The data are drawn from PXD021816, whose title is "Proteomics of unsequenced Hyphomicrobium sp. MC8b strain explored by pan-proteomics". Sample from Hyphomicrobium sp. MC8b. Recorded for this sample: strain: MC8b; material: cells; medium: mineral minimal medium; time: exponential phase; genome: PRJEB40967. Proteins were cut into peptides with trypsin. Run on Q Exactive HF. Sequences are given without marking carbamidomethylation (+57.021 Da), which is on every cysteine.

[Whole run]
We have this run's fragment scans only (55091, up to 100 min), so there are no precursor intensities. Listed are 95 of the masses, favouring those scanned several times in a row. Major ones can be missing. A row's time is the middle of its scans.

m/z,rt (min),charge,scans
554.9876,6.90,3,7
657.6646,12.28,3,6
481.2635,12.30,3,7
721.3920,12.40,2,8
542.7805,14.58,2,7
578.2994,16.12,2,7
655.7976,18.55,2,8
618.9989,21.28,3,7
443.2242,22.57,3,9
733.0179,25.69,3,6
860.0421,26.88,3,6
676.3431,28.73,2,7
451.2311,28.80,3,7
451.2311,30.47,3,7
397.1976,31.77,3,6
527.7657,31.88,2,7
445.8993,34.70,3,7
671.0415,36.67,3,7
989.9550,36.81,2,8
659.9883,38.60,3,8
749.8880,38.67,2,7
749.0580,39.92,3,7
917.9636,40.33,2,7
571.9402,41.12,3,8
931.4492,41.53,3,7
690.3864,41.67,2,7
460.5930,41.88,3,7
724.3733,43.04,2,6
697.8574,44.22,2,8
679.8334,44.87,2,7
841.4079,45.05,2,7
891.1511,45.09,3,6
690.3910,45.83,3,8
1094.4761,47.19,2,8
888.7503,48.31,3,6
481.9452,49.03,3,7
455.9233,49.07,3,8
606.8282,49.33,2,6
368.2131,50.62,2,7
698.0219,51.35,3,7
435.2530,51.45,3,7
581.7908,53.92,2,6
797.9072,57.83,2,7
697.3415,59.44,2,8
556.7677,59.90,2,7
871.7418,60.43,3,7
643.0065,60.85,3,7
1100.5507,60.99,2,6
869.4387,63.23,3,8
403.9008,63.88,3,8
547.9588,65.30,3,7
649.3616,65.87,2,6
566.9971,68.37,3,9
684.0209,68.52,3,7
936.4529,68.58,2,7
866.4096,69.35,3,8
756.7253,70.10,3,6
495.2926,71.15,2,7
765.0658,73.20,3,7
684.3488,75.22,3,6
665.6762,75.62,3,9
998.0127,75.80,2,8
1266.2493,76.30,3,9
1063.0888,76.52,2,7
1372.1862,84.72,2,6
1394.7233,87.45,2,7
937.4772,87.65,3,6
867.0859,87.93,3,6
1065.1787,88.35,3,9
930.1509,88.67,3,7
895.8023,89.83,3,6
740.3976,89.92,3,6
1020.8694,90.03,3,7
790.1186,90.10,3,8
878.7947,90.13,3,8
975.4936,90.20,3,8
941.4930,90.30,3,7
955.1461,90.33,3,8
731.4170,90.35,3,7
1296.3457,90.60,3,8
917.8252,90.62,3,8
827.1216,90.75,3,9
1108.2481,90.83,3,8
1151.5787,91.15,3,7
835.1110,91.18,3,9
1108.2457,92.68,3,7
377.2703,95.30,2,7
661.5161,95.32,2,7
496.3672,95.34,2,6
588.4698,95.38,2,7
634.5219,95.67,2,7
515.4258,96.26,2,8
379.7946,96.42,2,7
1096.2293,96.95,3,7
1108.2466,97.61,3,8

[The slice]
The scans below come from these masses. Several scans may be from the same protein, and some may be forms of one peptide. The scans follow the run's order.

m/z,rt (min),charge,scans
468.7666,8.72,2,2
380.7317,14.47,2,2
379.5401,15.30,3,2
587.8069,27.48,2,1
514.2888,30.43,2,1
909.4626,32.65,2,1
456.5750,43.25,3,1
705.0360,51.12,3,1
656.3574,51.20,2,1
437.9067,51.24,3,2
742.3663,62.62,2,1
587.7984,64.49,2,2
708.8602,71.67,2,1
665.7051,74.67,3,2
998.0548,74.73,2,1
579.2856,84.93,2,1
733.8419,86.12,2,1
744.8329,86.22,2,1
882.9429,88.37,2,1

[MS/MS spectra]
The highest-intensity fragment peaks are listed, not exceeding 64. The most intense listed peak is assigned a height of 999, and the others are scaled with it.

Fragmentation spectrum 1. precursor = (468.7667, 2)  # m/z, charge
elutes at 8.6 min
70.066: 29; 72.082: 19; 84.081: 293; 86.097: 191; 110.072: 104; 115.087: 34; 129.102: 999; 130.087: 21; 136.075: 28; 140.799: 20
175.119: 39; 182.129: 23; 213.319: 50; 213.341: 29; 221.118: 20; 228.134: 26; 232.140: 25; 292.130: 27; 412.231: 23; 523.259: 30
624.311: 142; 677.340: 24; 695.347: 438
Proposed peptide: IKATYQGR (confidence 95%)
From: Oligoendopeptidase F (SAMN04488557_0610, A0A1I7MWQ5, Hyphomicrobium facile)
Marked peaks:
175.119,y1
232.140,y2
523.259,y4
624.311,y5
695.347,y6
677.340,y6-H2O
84.081,immonium K-NH3
86.097,immonium L/I
136.075,immonium Y

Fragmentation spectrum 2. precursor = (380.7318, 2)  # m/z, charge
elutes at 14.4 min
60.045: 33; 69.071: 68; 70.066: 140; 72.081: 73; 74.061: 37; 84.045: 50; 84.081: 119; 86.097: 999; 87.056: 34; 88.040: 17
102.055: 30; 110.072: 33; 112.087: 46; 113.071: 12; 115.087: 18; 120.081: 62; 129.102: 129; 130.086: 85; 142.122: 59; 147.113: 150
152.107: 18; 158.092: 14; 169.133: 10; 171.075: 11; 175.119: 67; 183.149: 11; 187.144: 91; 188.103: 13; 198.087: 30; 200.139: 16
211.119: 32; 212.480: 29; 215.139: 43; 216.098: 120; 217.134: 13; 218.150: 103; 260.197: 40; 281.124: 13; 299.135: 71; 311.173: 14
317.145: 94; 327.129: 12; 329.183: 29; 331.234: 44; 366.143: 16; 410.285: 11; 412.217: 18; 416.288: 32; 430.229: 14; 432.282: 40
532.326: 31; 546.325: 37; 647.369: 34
Proposed peptide: ITNTLAK (confidence 99%)
From: Oligoendopeptidase F (SAMN04488557_0610, A0A1I7MWQ5, Hyphomicrobium facile)
Marked peaks:
147.113,y1
218.150,y2
331.234,y3
432.282,y4
546.325,y5
647.369,y6
215.139,b2
329.183,b3
430.229,b4
129.102,y1-H2O
130.086,y1-NH3
200.139,y2-H2O
311.173,b3-H2O
412.217,b4-H2O
187.144,a2
188.103,int TN-CO
198.087,int TN-H2O
216.098,int TN
299.135,int TNT-H2O
317.145,int TNT
74.061,immonium T
84.081,immonium K-NH3
86.097,immonium L/I
87.056,immonium N

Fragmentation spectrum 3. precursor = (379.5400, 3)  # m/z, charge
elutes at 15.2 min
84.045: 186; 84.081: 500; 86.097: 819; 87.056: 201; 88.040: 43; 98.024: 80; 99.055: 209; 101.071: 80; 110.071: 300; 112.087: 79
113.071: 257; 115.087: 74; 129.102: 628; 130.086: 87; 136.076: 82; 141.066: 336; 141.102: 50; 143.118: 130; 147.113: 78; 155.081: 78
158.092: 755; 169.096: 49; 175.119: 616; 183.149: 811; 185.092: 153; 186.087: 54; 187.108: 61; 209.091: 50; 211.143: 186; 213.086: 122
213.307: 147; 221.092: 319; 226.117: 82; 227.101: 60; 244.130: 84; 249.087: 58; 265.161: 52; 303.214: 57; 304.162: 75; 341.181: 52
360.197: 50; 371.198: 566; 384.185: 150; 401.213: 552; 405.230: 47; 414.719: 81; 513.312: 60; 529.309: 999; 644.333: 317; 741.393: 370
Proposed peptide: NAPLPDKPER (confidence 99%)
From: Oligoendopeptidase F (SAMN04488557_0610, A0A1I7MWQ5, Hyphomicrobium facile)
Marked peaks:
175.119,y1
304.162,y2
401.213,y3
529.309,y4
265.161,y4 2+
644.333,y5
741.393,y6
371.198,y6 2+
186.087,b2
384.185,y3-NH3
87.056,a1
158.092,a2
141.102,int AP-CO
169.096,int AP
183.149,int PL-CO
185.092,int PD-CO
209.091,int PE-H2O
211.143,int PL
213.086,int PD
227.101,int PE
244.130,int DK
341.181,int PDK
84.045,immonium E-H2O
84.081,immonium K-NH3
86.097,immonium L/I
88.040,immonium D
112.087,immonium R-NH3

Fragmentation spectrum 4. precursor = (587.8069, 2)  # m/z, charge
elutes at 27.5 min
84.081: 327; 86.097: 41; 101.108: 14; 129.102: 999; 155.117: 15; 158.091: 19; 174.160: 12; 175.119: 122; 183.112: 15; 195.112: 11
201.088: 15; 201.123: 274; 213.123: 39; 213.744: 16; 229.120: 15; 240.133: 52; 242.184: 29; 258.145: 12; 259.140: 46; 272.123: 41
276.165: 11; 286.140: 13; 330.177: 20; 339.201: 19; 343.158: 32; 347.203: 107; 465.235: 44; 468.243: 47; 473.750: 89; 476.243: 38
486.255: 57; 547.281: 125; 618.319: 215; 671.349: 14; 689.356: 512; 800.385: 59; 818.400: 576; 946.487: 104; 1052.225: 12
Proposed peptide: DLKEAAAEATR (confidence 99%)
From: Oligoendopeptidase F (SAMN04488557_0610, A0A1I7MWQ5, Hyphomicrobium facile)
Marked peaks:
175.119,y1
276.165,y2
347.203,y3
476.243,y4
547.281,y5
618.319,y6
689.356,y7
818.400,y8
946.487,y9
473.750,y9 2+
229.120,b2
486.255,b4
158.091,y1-NH3
259.140,y2-NH3
330.177,y3-NH3
671.349,y7-H2O
800.385,y8-H2O
465.235,y9-NH3 2+
339.201,b3-H2O
468.243,b4-H2O
201.123,a2
201.088,int EA
240.133,int KE-H2O
242.184,int LK
258.145,int KE
272.123,int EAA
343.158,int EAAA
84.081,immonium K-NH3
86.097,immonium L/I
101.108,immonium K

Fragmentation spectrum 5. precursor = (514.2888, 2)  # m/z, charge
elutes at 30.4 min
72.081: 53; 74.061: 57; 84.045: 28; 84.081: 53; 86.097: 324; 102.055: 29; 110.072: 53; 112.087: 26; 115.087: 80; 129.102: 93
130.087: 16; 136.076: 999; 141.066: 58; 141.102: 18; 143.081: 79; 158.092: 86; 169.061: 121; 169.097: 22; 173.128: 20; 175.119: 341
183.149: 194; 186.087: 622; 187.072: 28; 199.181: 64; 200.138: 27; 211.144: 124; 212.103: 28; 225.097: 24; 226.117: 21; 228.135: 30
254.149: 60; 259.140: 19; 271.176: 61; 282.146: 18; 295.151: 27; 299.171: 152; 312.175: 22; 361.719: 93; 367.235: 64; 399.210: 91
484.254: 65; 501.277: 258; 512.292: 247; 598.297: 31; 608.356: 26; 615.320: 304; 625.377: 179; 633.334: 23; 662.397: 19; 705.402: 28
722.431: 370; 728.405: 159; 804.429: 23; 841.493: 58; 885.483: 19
Proposed peptide: AAYPLLSHR (confidence 99%)
From: Oligoendopeptidase F (SAMN04488557_0610, A0A1I7MWQ5, Hyphomicrobium facile)
Marked peaks:
175.119,y1
312.175,y2
399.210,y3
512.292,y4
625.377,y5
722.431,y6
361.719,y6 2+
143.081,b2
158.092,y1-NH3
295.151,y2-NH3
608.356,y5-NH3
705.402,y6-NH3
115.087,a2
183.149,int PL-CO
211.144,int PL
225.097,int SH
86.097,immonium L/I
110.072,immonium H
112.087,immonium R-NH3
136.076,immonium Y

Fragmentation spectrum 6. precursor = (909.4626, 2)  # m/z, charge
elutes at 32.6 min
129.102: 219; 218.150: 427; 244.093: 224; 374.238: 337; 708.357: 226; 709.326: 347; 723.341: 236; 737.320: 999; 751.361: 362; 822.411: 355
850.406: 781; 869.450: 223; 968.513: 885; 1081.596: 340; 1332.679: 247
Proposed peptide: AGDELGGHIVSGHVDGVAK (confidence 90%)
From: Riboflavin synthase (SAMN04488557_1925, A0A1I7NF82, Hyphomicrobium facile)
Marked peaks:
218.150,y2
374.238,y4
869.450,y9
968.513,y10
1081.596,y11
244.093,b3
737.320,b8
850.406,b9
751.361,b16 2+
129.102,y1-H2O
708.357,y7-NH3
709.326,a8
822.411,a9

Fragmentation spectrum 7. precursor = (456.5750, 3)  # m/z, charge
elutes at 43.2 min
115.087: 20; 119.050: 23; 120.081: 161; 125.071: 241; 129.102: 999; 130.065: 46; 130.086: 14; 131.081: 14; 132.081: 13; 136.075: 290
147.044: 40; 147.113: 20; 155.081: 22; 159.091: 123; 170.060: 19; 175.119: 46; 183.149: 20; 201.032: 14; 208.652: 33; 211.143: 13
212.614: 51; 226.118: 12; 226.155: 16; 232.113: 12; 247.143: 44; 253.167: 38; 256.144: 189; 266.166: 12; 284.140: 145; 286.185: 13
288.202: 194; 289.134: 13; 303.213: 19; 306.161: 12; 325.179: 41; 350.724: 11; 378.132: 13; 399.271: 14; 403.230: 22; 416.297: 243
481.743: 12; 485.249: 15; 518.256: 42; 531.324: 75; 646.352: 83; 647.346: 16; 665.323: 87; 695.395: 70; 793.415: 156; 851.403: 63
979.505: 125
Proposed peptide: YKPWFDDLRK (confidence 99%)
From: Oligoendopeptidase F (SAMN04488557_0610, A0A1I7MWQ5, Hyphomicrobium facile)
Marked peaks:
147.113,y1
303.213,y2
416.297,y3
208.652,y3 2+
531.324,y4
266.166,y4 2+
646.352,y5
793.415,y6
979.505,y7
129.102,y1-H2O
130.086,y1-NH3
286.185,y2-NH3
399.271,y3-NH3
481.743,y7-NH3 2+
120.081,immonium F
136.075,immonium Y
159.091,immonium W

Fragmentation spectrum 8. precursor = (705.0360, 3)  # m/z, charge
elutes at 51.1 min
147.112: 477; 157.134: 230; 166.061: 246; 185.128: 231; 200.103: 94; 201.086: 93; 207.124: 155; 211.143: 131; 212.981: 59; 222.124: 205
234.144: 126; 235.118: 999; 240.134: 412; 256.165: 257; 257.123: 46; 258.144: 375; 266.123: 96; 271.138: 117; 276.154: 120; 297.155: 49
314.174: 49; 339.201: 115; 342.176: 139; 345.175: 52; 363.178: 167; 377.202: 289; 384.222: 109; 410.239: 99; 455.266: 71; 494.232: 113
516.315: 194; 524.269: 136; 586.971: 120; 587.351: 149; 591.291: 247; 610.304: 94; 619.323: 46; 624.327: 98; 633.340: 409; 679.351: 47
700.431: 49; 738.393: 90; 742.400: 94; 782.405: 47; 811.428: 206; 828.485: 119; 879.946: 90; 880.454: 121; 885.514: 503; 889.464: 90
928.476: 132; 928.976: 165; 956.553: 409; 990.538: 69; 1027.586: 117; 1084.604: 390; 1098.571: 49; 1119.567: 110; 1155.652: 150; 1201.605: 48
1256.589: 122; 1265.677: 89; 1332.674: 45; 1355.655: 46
Proposed peptide: EKPHQLDEKIET(+27.99)LFTEK (confidence 65%); EKPHQLDEK(+27.99)IETLFTEK (confidence 15%); none of these (confidence 20%)
Too few site-determining ions to place the modification firmly.
From: Oligoendopeptidase F (SAMN04488557_0610, A0A1I7MWQ5, Hyphomicrobium facile), if the peptide is right
Marked peaks, taking the likeliest candidate:
147.112,y1
276.154,y2
377.202,y3
524.269,y4
1265.677,y10
633.340,y10 2+
811.428,y13 2+
879.946,y14 2+
586.971,y14 3+
928.476,y15 2+
258.144,b2
624.327,y10-H2O 2+
738.393,y12-H2O 2+
240.134,b2-H2O
1201.605,b10-NH3
363.178,int PHQ
494.232,int HQLD
591.291,int PHQLD
880.454,y14 2+ 13C
928.976,y15 2+ 13C

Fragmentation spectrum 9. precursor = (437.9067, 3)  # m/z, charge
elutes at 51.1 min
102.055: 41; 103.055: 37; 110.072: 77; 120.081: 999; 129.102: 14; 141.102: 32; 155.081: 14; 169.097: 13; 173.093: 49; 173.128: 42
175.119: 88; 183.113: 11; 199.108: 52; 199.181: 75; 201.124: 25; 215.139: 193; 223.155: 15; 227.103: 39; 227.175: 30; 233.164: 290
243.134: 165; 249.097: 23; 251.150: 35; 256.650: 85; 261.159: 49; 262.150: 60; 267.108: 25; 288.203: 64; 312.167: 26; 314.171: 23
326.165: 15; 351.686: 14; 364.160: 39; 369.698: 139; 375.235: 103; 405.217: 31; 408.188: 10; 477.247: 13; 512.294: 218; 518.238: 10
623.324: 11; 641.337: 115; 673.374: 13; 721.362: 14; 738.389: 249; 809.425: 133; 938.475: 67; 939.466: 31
Proposed peptide: FLLEAPEHLSR (confidence 99%)
From: Riboflavin synthase (SAMN04488557_1925, A0A1I7NF82, Hyphomicrobium facile)
Marked peaks:
175.119,y1
262.150,y2
375.235,y3
512.294,y4
256.650,y4 2+
641.337,y5
738.389,y6
369.698,y6 2+
809.425,y7
405.217,y7 2+
938.475,y8
261.159,b2
623.324,y5-H2O
312.167,y5-H2O 2+
721.362,y6-NH3
233.164,a2
141.102,int AP-CO
169.097,int AP
173.128,int LS-CO
183.113,int LS-H2O
199.108,int PE-CO
199.181,int LL-CO
201.124,int LS
215.139,int LE-CO
223.155,int HL-CO
227.103,int PE
227.175,int LL
243.134,int LE
249.097,int EH-H2O
251.150,int HL
267.108,int EH
314.171,int LEA
364.160,int PEH
477.247,int PEHL
102.055,immonium E
110.072,immonium H
120.081,immonium F

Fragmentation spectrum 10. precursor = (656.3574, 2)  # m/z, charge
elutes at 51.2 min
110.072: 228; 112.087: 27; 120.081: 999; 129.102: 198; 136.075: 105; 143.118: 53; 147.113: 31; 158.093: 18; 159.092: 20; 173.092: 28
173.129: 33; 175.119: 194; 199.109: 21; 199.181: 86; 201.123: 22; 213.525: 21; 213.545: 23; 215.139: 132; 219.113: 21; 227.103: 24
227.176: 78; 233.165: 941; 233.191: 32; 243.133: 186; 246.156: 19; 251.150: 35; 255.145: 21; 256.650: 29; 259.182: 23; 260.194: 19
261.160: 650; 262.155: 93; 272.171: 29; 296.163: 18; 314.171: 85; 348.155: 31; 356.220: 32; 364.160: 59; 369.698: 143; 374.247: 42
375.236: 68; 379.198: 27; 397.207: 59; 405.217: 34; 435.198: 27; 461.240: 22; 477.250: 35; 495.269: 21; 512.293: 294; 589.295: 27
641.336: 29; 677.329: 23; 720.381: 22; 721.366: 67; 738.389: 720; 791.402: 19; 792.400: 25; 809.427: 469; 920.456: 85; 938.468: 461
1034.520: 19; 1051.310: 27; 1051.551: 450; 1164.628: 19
Same neutral mass as scan 9, in a different charge state and at about the same time. Recurring here: scan 9's y3, y4, y5, y6, y6 2+, y7, y7 2+ and y8.
Proposed peptide: FLLEAPEHLSR (confidence 99%)
From: Riboflavin synthase (SAMN04488557_1925, A0A1I7NF82, Hyphomicrobium facile)
Marked peaks:
175.119,y1
375.236,y3
512.293,y4
641.336,y5
738.389,y6
369.698,y6 2+
809.427,y7
405.217,y7 2+
938.468,y8
1051.551,y9
1164.628,y10
261.160,b2
374.247,b3
158.093,y1-NH3
495.269,y4-NH3
720.381,y6-H2O
721.366,y6-NH3
792.400,y7-NH3
920.456,y8-H2O
1034.520,y9-NH3
233.165,a2
173.129,int LS-CO
199.109,int PE-CO
199.181,int LL-CO
201.123,int LS
215.139,int LE-CO
227.103,int PE
227.176,int LL
243.133,int LE
251.150,int HL
296.163,int LEA-H2O
314.171,int LEA
356.220,int LLE
364.160,int PEH
435.198,int APEH
110.072,immonium H
112.087,immonium R-NH3
120.081,immonium F

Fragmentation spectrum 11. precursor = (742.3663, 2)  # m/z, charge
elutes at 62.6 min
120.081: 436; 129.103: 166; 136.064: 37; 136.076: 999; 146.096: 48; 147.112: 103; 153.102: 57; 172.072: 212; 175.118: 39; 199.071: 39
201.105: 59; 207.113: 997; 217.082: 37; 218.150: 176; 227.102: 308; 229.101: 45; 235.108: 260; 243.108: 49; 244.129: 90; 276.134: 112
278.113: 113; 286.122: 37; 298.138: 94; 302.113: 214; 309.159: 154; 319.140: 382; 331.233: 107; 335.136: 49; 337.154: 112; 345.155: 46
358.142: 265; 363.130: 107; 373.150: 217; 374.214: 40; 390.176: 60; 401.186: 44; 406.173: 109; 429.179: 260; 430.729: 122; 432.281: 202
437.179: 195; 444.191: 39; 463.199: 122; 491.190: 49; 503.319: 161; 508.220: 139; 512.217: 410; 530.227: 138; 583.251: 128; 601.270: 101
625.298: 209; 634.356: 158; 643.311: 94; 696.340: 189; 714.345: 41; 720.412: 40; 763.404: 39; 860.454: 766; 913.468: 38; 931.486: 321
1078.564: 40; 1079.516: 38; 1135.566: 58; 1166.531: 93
Proposed peptide: AYNGFAPEMATIAK (confidence 90%); AYGNFAPEMATIAK (confidence 10%)
Another sequence also explains some of the peaks.
From: Oligoendopeptidase F (SAMN04488557_0610, A0A1I7MWQ5, Hyphomicrobium facile)
Marked peaks, taking the likeliest candidate:
147.112,y1
218.150,y2
331.233,y3
432.281,y4
503.319,y5
634.356,y6
763.404,y7
860.454,y8
430.729,y8 2+
931.486,y9
1078.564,y10
1135.566,y11
235.108,b2
406.173,b4
129.103,y1-H2O
913.468,y9-H2O
207.113,a2
172.072,int NG
227.102,int PE
276.134,int GFA
278.113,int YN
298.138,int APE
319.140,int NGF
335.136,int YNG
358.142,int PEM
390.176,int NGFA
429.179,int APEM
530.227,int PEMAT
643.311,int PEMATI
120.081,immonium F
136.076,immonium Y

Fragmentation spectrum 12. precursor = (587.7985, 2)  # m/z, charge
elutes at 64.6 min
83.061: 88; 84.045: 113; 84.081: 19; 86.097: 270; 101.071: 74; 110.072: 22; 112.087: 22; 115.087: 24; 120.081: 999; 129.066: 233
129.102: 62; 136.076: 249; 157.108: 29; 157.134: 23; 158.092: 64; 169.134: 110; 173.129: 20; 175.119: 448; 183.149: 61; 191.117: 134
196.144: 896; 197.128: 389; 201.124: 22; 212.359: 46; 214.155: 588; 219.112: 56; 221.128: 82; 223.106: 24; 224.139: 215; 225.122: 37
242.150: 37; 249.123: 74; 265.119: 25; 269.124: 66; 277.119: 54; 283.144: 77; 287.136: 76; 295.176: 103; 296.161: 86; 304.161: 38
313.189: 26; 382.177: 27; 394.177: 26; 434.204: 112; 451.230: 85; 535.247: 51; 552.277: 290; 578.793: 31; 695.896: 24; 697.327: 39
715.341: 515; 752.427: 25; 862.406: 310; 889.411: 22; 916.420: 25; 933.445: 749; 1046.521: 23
Proposed peptide: QIAFYTFER (confidence 99%)
From: Oligoendopeptidase F (SAMN04488557_0610, A0A1I7MWQ5, Hyphomicrobium facile)
Marked peaks:
175.119,y1
304.161,y2
451.230,y3
552.277,y4
715.341,y5
862.406,y6
933.445,y7
1046.521,y8
242.150,b2
313.189,b3
157.108,y1-H2O
158.092,y1-NH3
287.136,y2-NH3
434.204,y3-NH3
535.247,y4-NH3
697.327,y5-H2O
916.420,y7-NH3
224.139,b2-H2O
225.122,b2-NH3
295.176,b3-H2O
296.161,b3-NH3
101.071,a1
214.155,a2
578.793,precursor-H2O 2+
191.117,int AF-CO
219.112,int AF
221.128,int TF-CO
249.123,int TF
265.119,int YT
277.119,int FE
382.177,int AFY
84.045,immonium E-H2O
86.097,immonium L/I
112.087,immonium R-NH3
120.081,immonium F
136.076,immonium Y

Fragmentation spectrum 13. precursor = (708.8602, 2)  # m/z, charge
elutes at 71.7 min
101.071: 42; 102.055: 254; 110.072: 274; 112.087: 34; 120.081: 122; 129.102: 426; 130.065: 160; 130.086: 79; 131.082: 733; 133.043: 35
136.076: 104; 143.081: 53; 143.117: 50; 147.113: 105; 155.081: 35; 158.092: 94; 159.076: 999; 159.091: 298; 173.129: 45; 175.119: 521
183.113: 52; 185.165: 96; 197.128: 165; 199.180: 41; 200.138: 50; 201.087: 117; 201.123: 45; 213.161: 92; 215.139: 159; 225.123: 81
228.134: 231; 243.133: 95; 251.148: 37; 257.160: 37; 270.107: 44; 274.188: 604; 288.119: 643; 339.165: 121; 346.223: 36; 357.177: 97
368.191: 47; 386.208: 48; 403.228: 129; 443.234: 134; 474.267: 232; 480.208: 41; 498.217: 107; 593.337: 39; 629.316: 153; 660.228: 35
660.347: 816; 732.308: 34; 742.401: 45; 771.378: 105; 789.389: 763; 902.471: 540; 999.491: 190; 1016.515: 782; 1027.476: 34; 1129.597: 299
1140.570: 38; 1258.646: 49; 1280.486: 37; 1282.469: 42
Proposed peptide: SAELNLEWAEVR (confidence 99%)
Marked peaks:
175.119,y1
274.188,y2
403.228,y3
474.267,y4
660.347,y5
789.389,y6
902.471,y7
1016.515,y8
1129.597,y9
1258.646,y10
159.076,b2
288.119,b3
158.092,y1-NH3
257.160,y2-NH3
386.208,y3-NH3
771.378,y6-H2O
999.491,y8-NH3
270.107,b3-H2O
498.217,b5-NH3
131.082,a2
200.138,int LN-CO
201.087,int AE
215.139,int EL-CO
225.123,int EL-H2O
228.134,int LN
243.133,int EL
339.165,int ELN-H2O
357.177,int ELN
102.055,immonium E
112.087,immonium R-NH3
159.091,immonium W

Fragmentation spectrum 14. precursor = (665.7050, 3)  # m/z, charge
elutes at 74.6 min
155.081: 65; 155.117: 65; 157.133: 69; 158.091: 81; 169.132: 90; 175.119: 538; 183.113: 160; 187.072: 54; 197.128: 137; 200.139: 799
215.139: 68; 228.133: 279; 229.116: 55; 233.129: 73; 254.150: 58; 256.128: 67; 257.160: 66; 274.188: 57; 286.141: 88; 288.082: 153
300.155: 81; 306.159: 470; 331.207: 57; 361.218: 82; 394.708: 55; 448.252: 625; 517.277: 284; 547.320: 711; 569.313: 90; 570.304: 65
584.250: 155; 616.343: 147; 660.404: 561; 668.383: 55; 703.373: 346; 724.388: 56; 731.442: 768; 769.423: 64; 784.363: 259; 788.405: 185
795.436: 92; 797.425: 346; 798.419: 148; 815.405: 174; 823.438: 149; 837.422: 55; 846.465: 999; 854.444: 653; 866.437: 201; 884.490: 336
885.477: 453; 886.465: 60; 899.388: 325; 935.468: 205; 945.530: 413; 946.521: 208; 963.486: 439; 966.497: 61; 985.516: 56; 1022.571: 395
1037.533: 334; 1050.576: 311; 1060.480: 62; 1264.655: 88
Proposed peptide: NLANRVEGPVVDALVSSVR (confidence 99%)
From: Oligoendopeptidase F (SAMN04488557_0610, A0A1I7MWQ5, Hyphomicrobium facile)
Marked peaks:
175.119,y1
274.188,y2
361.218,y3
448.252,y4
547.320,y5
660.404,y6
731.442,y7
846.465,y8
945.530,y9
884.490,y17 2+
228.133,b2
569.313,b5
668.383,b6
797.425,b7
854.444,b8
1050.576,b10
1264.655,b12
158.091,y1-NH3
257.160,y2-NH3
837.422,b8-NH3
517.277,b10-NH3 2+
200.139,a2
1022.571,a10
155.081,int GP
169.132,int PV-CO
187.072,int EG
197.128,int PV
229.116,int VE
254.150,int GPV
286.141,int VEG
300.155,int DAL
Apparently also in the isolation window: FLLHYNFPPYSVGEVGR, 3+, precursor 665.68. Ions: y3 331.207, y6 616.343, y7 703.373, b6 788.405, y8 866.437, y9 963.486

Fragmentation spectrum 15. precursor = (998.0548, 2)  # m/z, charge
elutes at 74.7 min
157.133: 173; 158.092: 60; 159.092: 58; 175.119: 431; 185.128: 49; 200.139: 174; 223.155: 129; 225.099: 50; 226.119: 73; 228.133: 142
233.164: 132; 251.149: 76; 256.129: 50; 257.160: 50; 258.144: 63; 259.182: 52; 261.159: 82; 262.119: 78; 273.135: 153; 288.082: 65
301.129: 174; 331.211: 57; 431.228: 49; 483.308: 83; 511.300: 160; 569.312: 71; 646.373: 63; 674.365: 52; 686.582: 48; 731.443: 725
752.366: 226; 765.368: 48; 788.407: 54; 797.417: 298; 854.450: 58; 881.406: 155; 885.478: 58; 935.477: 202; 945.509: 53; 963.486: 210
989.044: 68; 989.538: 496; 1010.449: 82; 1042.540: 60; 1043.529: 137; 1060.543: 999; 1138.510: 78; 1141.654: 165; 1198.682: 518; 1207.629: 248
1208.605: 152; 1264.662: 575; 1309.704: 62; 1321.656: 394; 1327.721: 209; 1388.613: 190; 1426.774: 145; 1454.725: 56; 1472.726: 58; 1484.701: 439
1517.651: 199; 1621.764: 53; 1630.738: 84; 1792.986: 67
The same neutral mass as scan 14, at another charge and at about the same time. The peaks in common include that scan's b2, b5, b7, b8, b12, y1 and y7.
Proposed peptide: NLANRVEGPVVDALVSSVR (confidence 90%)
From: Oligoendopeptidase F (SAMN04488557_0610, A0A1I7MWQ5, Hyphomicrobium facile)
Marked peaks:
175.119,y1
731.443,y7
1141.654,y11
1198.682,y12
1327.721,y13
1426.774,y14
228.133,b2
569.312,b5
797.417,b7
854.450,b8
1264.662,b12
158.092,y1-NH3
257.160,y2-NH3
431.228,y4-NH3
1309.704,y13-H2O
200.139,a2
989.044,precursor-H2O 2+
989.538,precursor-NH3 2+
157.133,int LA-CO
185.128,int LA
Apparently also in the isolation window: FLLHYNFPPYSVGEVGR, 2+, precursor 998.01. Ions: b2 261.159, y3 331.211, b4 511.300, b5 674.365, b6 788.407, b7 935.477, y9 963.486, y10 1060.543, y12 1321.656, y14 1621.764

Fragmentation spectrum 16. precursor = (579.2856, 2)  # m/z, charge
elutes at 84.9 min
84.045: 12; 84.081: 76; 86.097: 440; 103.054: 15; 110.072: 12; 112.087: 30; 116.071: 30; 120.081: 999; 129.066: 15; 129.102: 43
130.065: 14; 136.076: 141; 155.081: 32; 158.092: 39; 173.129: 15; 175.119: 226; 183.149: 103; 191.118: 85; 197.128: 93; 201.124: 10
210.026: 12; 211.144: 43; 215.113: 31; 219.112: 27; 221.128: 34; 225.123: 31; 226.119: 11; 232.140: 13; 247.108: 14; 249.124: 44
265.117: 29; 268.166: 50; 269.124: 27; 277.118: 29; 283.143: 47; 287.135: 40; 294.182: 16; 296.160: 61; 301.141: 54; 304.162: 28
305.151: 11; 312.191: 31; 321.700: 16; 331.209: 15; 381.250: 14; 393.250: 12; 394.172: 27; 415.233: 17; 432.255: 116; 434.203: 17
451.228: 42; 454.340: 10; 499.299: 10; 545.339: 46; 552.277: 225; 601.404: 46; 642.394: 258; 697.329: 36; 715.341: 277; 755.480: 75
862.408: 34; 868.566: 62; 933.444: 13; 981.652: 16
Compared with scan 12, this peptide measures about 17.03 Da lighter. The peaks in common include scan 12's y1, y2, y3, y4, y5, y6 and y7. Shifted by that mass: scan 12's b2 to 225.123, b3 to 296.160.
Proposed peptide: (-17.03)-QIAFYTFER (confidence 99%)
From: Oligoendopeptidase F (SAMN04488557_0610, A0A1I7MWQ5, Hyphomicrobium facile)
Marked peaks:
175.119,y1
304.162,y2
451.228,y3
552.277,y4
715.341,y5
862.408,y6
933.444,y7
225.123,b2
296.160,b3
158.092,y1-NH3
287.135,y2-NH3
434.203,y3-NH3
697.329,y5-H2O
84.045,a1
197.128,a2
268.166,a3
191.118,int AF-CO
219.112,int AF
221.128,int TF-CO
247.108,int YT-H2O
249.124,int TF
265.117,int YT
277.118,int FE
86.097,immonium L/I
112.087,immonium R-NH3
120.081,immonium F
136.076,immonium Y

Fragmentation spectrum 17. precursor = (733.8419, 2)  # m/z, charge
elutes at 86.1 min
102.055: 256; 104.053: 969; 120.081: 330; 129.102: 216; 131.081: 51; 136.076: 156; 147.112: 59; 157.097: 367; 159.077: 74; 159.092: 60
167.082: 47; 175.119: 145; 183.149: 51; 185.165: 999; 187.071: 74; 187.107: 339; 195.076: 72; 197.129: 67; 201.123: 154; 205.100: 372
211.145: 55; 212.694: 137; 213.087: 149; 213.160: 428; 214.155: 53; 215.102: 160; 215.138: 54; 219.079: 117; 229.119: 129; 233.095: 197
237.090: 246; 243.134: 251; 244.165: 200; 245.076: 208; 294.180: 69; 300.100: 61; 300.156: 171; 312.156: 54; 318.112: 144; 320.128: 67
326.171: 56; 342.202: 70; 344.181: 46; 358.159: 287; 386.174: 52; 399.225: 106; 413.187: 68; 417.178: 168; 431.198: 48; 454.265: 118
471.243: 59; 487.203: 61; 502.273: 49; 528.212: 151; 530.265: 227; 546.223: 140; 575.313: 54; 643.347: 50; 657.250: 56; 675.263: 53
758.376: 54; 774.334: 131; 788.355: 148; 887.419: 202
Proposed peptide: VIEGMIDELETM(+15.99)A (confidence 95%)
From: a variant or close relative of Oligoendopeptidase F (SAMN04488557_0610, A0A1I7MWQ5, Hyphomicrobium facile)
Marked peaks:
237.090,y2
213.160,b2
342.202,b3
399.225,b4
530.265,b5
643.347,b6
758.376,b7
887.419,b8
219.079,y2-H2O
320.128,y3-H2O
185.165,a2
300.100,int EGM-H2O
300.156,int IEG
318.112,int EGM
326.171,int LET-H2O
344.181,int LET
358.159,int IDE
417.178,int GMID
431.198,int IEGM
471.243,int IDEL
487.203,int DELE
102.055,immonium E
104.053,immonium M

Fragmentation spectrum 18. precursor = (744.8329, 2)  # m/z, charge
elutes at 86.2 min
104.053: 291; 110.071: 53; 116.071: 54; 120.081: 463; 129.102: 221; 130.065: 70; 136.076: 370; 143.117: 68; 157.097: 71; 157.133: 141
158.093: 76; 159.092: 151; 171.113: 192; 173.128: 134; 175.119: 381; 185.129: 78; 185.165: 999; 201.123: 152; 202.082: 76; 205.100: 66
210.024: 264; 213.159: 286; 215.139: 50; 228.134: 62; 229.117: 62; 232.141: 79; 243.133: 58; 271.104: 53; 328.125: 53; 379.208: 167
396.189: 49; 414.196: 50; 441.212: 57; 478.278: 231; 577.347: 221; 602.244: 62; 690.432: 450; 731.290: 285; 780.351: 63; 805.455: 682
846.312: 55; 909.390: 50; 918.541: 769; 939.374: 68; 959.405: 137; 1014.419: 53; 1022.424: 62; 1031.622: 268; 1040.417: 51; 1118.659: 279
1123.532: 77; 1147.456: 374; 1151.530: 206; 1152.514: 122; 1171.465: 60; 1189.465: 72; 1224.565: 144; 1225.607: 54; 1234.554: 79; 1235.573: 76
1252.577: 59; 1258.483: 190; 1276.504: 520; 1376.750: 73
Proposed peptide: VIEGMIDELETM(+15.99)A and a sodium ion in place of a proton (+21.982 Da), position not fixed by the fragments (confidence 90%)
From: a variant or close relative of Oligoendopeptidase F (SAMN04488557_0610, A0A1I7MWQ5, Hyphomicrobium facile)
Marked peaks:
602.244,y5
731.290,y6
846.312,y7
959.405,y8
1147.456,y10
1276.504,y11
213.159,b2
1151.530,b10
1252.577,b11
1258.483,y11-H2O
1234.554,b11-H2O
185.165,a2
1123.532,a10
104.053,immonium M

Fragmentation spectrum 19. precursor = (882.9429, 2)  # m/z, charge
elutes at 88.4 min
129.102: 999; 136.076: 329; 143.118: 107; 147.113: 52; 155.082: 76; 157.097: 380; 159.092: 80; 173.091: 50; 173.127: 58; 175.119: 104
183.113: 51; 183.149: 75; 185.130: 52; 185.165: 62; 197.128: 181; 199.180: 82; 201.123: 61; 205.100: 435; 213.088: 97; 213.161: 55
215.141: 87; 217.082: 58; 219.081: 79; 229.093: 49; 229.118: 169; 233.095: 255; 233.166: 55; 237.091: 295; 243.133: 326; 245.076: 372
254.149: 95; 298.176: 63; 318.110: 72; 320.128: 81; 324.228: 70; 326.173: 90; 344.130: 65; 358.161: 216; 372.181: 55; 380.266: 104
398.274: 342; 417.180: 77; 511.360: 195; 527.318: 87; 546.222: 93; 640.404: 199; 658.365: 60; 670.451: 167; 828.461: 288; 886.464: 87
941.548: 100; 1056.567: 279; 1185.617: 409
Against scan 17, the neutral mass is about 298.20 Da heavier. The peaks in common include that scan's y2. Shifted by that mass: scan 17's b2 to 511.360 (b5 here), b3 to 640.404 (b6 here), b5 to 828.461 (b8 here), b6 to 941.548 (b9 here), b7 to 1056.567 (b10 here).
Proposed peptide: GLKVIEGMIDELETM(+15.99)A (confidence 99%)
From: a variant or close relative of Oligoendopeptidase F (SAMN04488557_0610, A0A1I7MWQ5, Hyphomicrobium facile)
Marked peaks:
237.091,y2
398.274,b4
511.360,b5
640.404,b6
828.461,b8
941.548,b9
1056.567,b10
1185.617,b11
173.091,y2-CH4SO
219.081,y2-H2O
320.128,y3-H2O
380.266,b4-H2O
143.118,a2
318.110,int EGM
358.161,int IDE
417.180,int GMID

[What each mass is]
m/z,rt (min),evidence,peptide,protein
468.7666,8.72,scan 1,IKATYQGR,Oligoendopeptidase F (A0A1I7MWQ5)
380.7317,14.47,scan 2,ITNTLAK,Oligoendopeptidase F (A0A1I7MWQ5)
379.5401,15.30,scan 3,NAPLPDKPER,Oligoendopeptidase F (A0A1I7MWQ5)
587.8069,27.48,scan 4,DLKEAAAEATR,Oligoendopeptidase F (A0A1I7MWQ5)
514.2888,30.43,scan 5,AAYPLLSHR,Oligoendopeptidase F (A0A1I7MWQ5)
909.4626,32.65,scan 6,AGDELGGHIVSGHVDGVAK,Riboflavin synthase (A0A1I7NF82)
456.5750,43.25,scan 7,YKPWFDDLRK,Oligoendopeptidase F (A0A1I7MWQ5)
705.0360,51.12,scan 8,EKPHQLDEKIET(+27.99)LFTEK (uncertain),"Oligoendopeptidase F (A0A1I7MWQ5), if the peptide is right"
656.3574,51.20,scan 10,FLLEAPEHLSR,Riboflavin synthase (A0A1I7NF82)
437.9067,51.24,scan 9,FLLEAPEHLSR,Riboflavin synthase (A0A1I7NF82)
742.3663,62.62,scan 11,AYNGFAPEMATIAK,Oligoendopeptidase F (A0A1I7MWQ5)
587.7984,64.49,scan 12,QIAFYTFER,Oligoendopeptidase F (A0A1I7MWQ5)
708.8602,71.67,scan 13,SAELNLEWAEVR,-
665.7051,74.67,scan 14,NLANRVEGPVVDALVSSVR,Oligoendopeptidase F (A0A1I7MWQ5)
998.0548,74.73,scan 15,NLANRVEGPVVDALVSSVR,Oligoendopeptidase F (A0A1I7MWQ5)
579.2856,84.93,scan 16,(-17.03)-QIAFYTFER,Oligoendopeptidase F (A0A1I7MWQ5)
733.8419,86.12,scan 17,VIEGMIDELETM(+15.99)A,a variant or close relative of Oligoendopeptidase F (A0A1I7MWQ5)
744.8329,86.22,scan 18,VIEGMIDELETM(+15.99)A with a sodium ion in place of a proton (+21.982 Da) (unlocalised),a variant or close relative of Oligoendopeptidase F (A0A1I7MWQ5)
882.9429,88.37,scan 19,GLKVIEGMIDELETM(+15.99)A,a variant or close relative of Oligoendopeptidase F (A0A1I7MWQ5)

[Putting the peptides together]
- Scans 1, 2, 3, 4, 5, 7, 11, 12, 14, 15, 16, 17, 18 and 19: 11 peptides of Oligoendopeptidase F (SAMN04488557_0610, A0A1I7MWQ5, Hyphomicrobium facile) or of its close relatives. Scan 8 may belong here too.
- Scans 6, 9 and 10: 2 peptides of Riboflavin synthase (SAMN04488557_1925, A0A1I7NF82, Hyphomicrobium facile). These scans cover residues 89-107 and 120-130 of its 197 residues.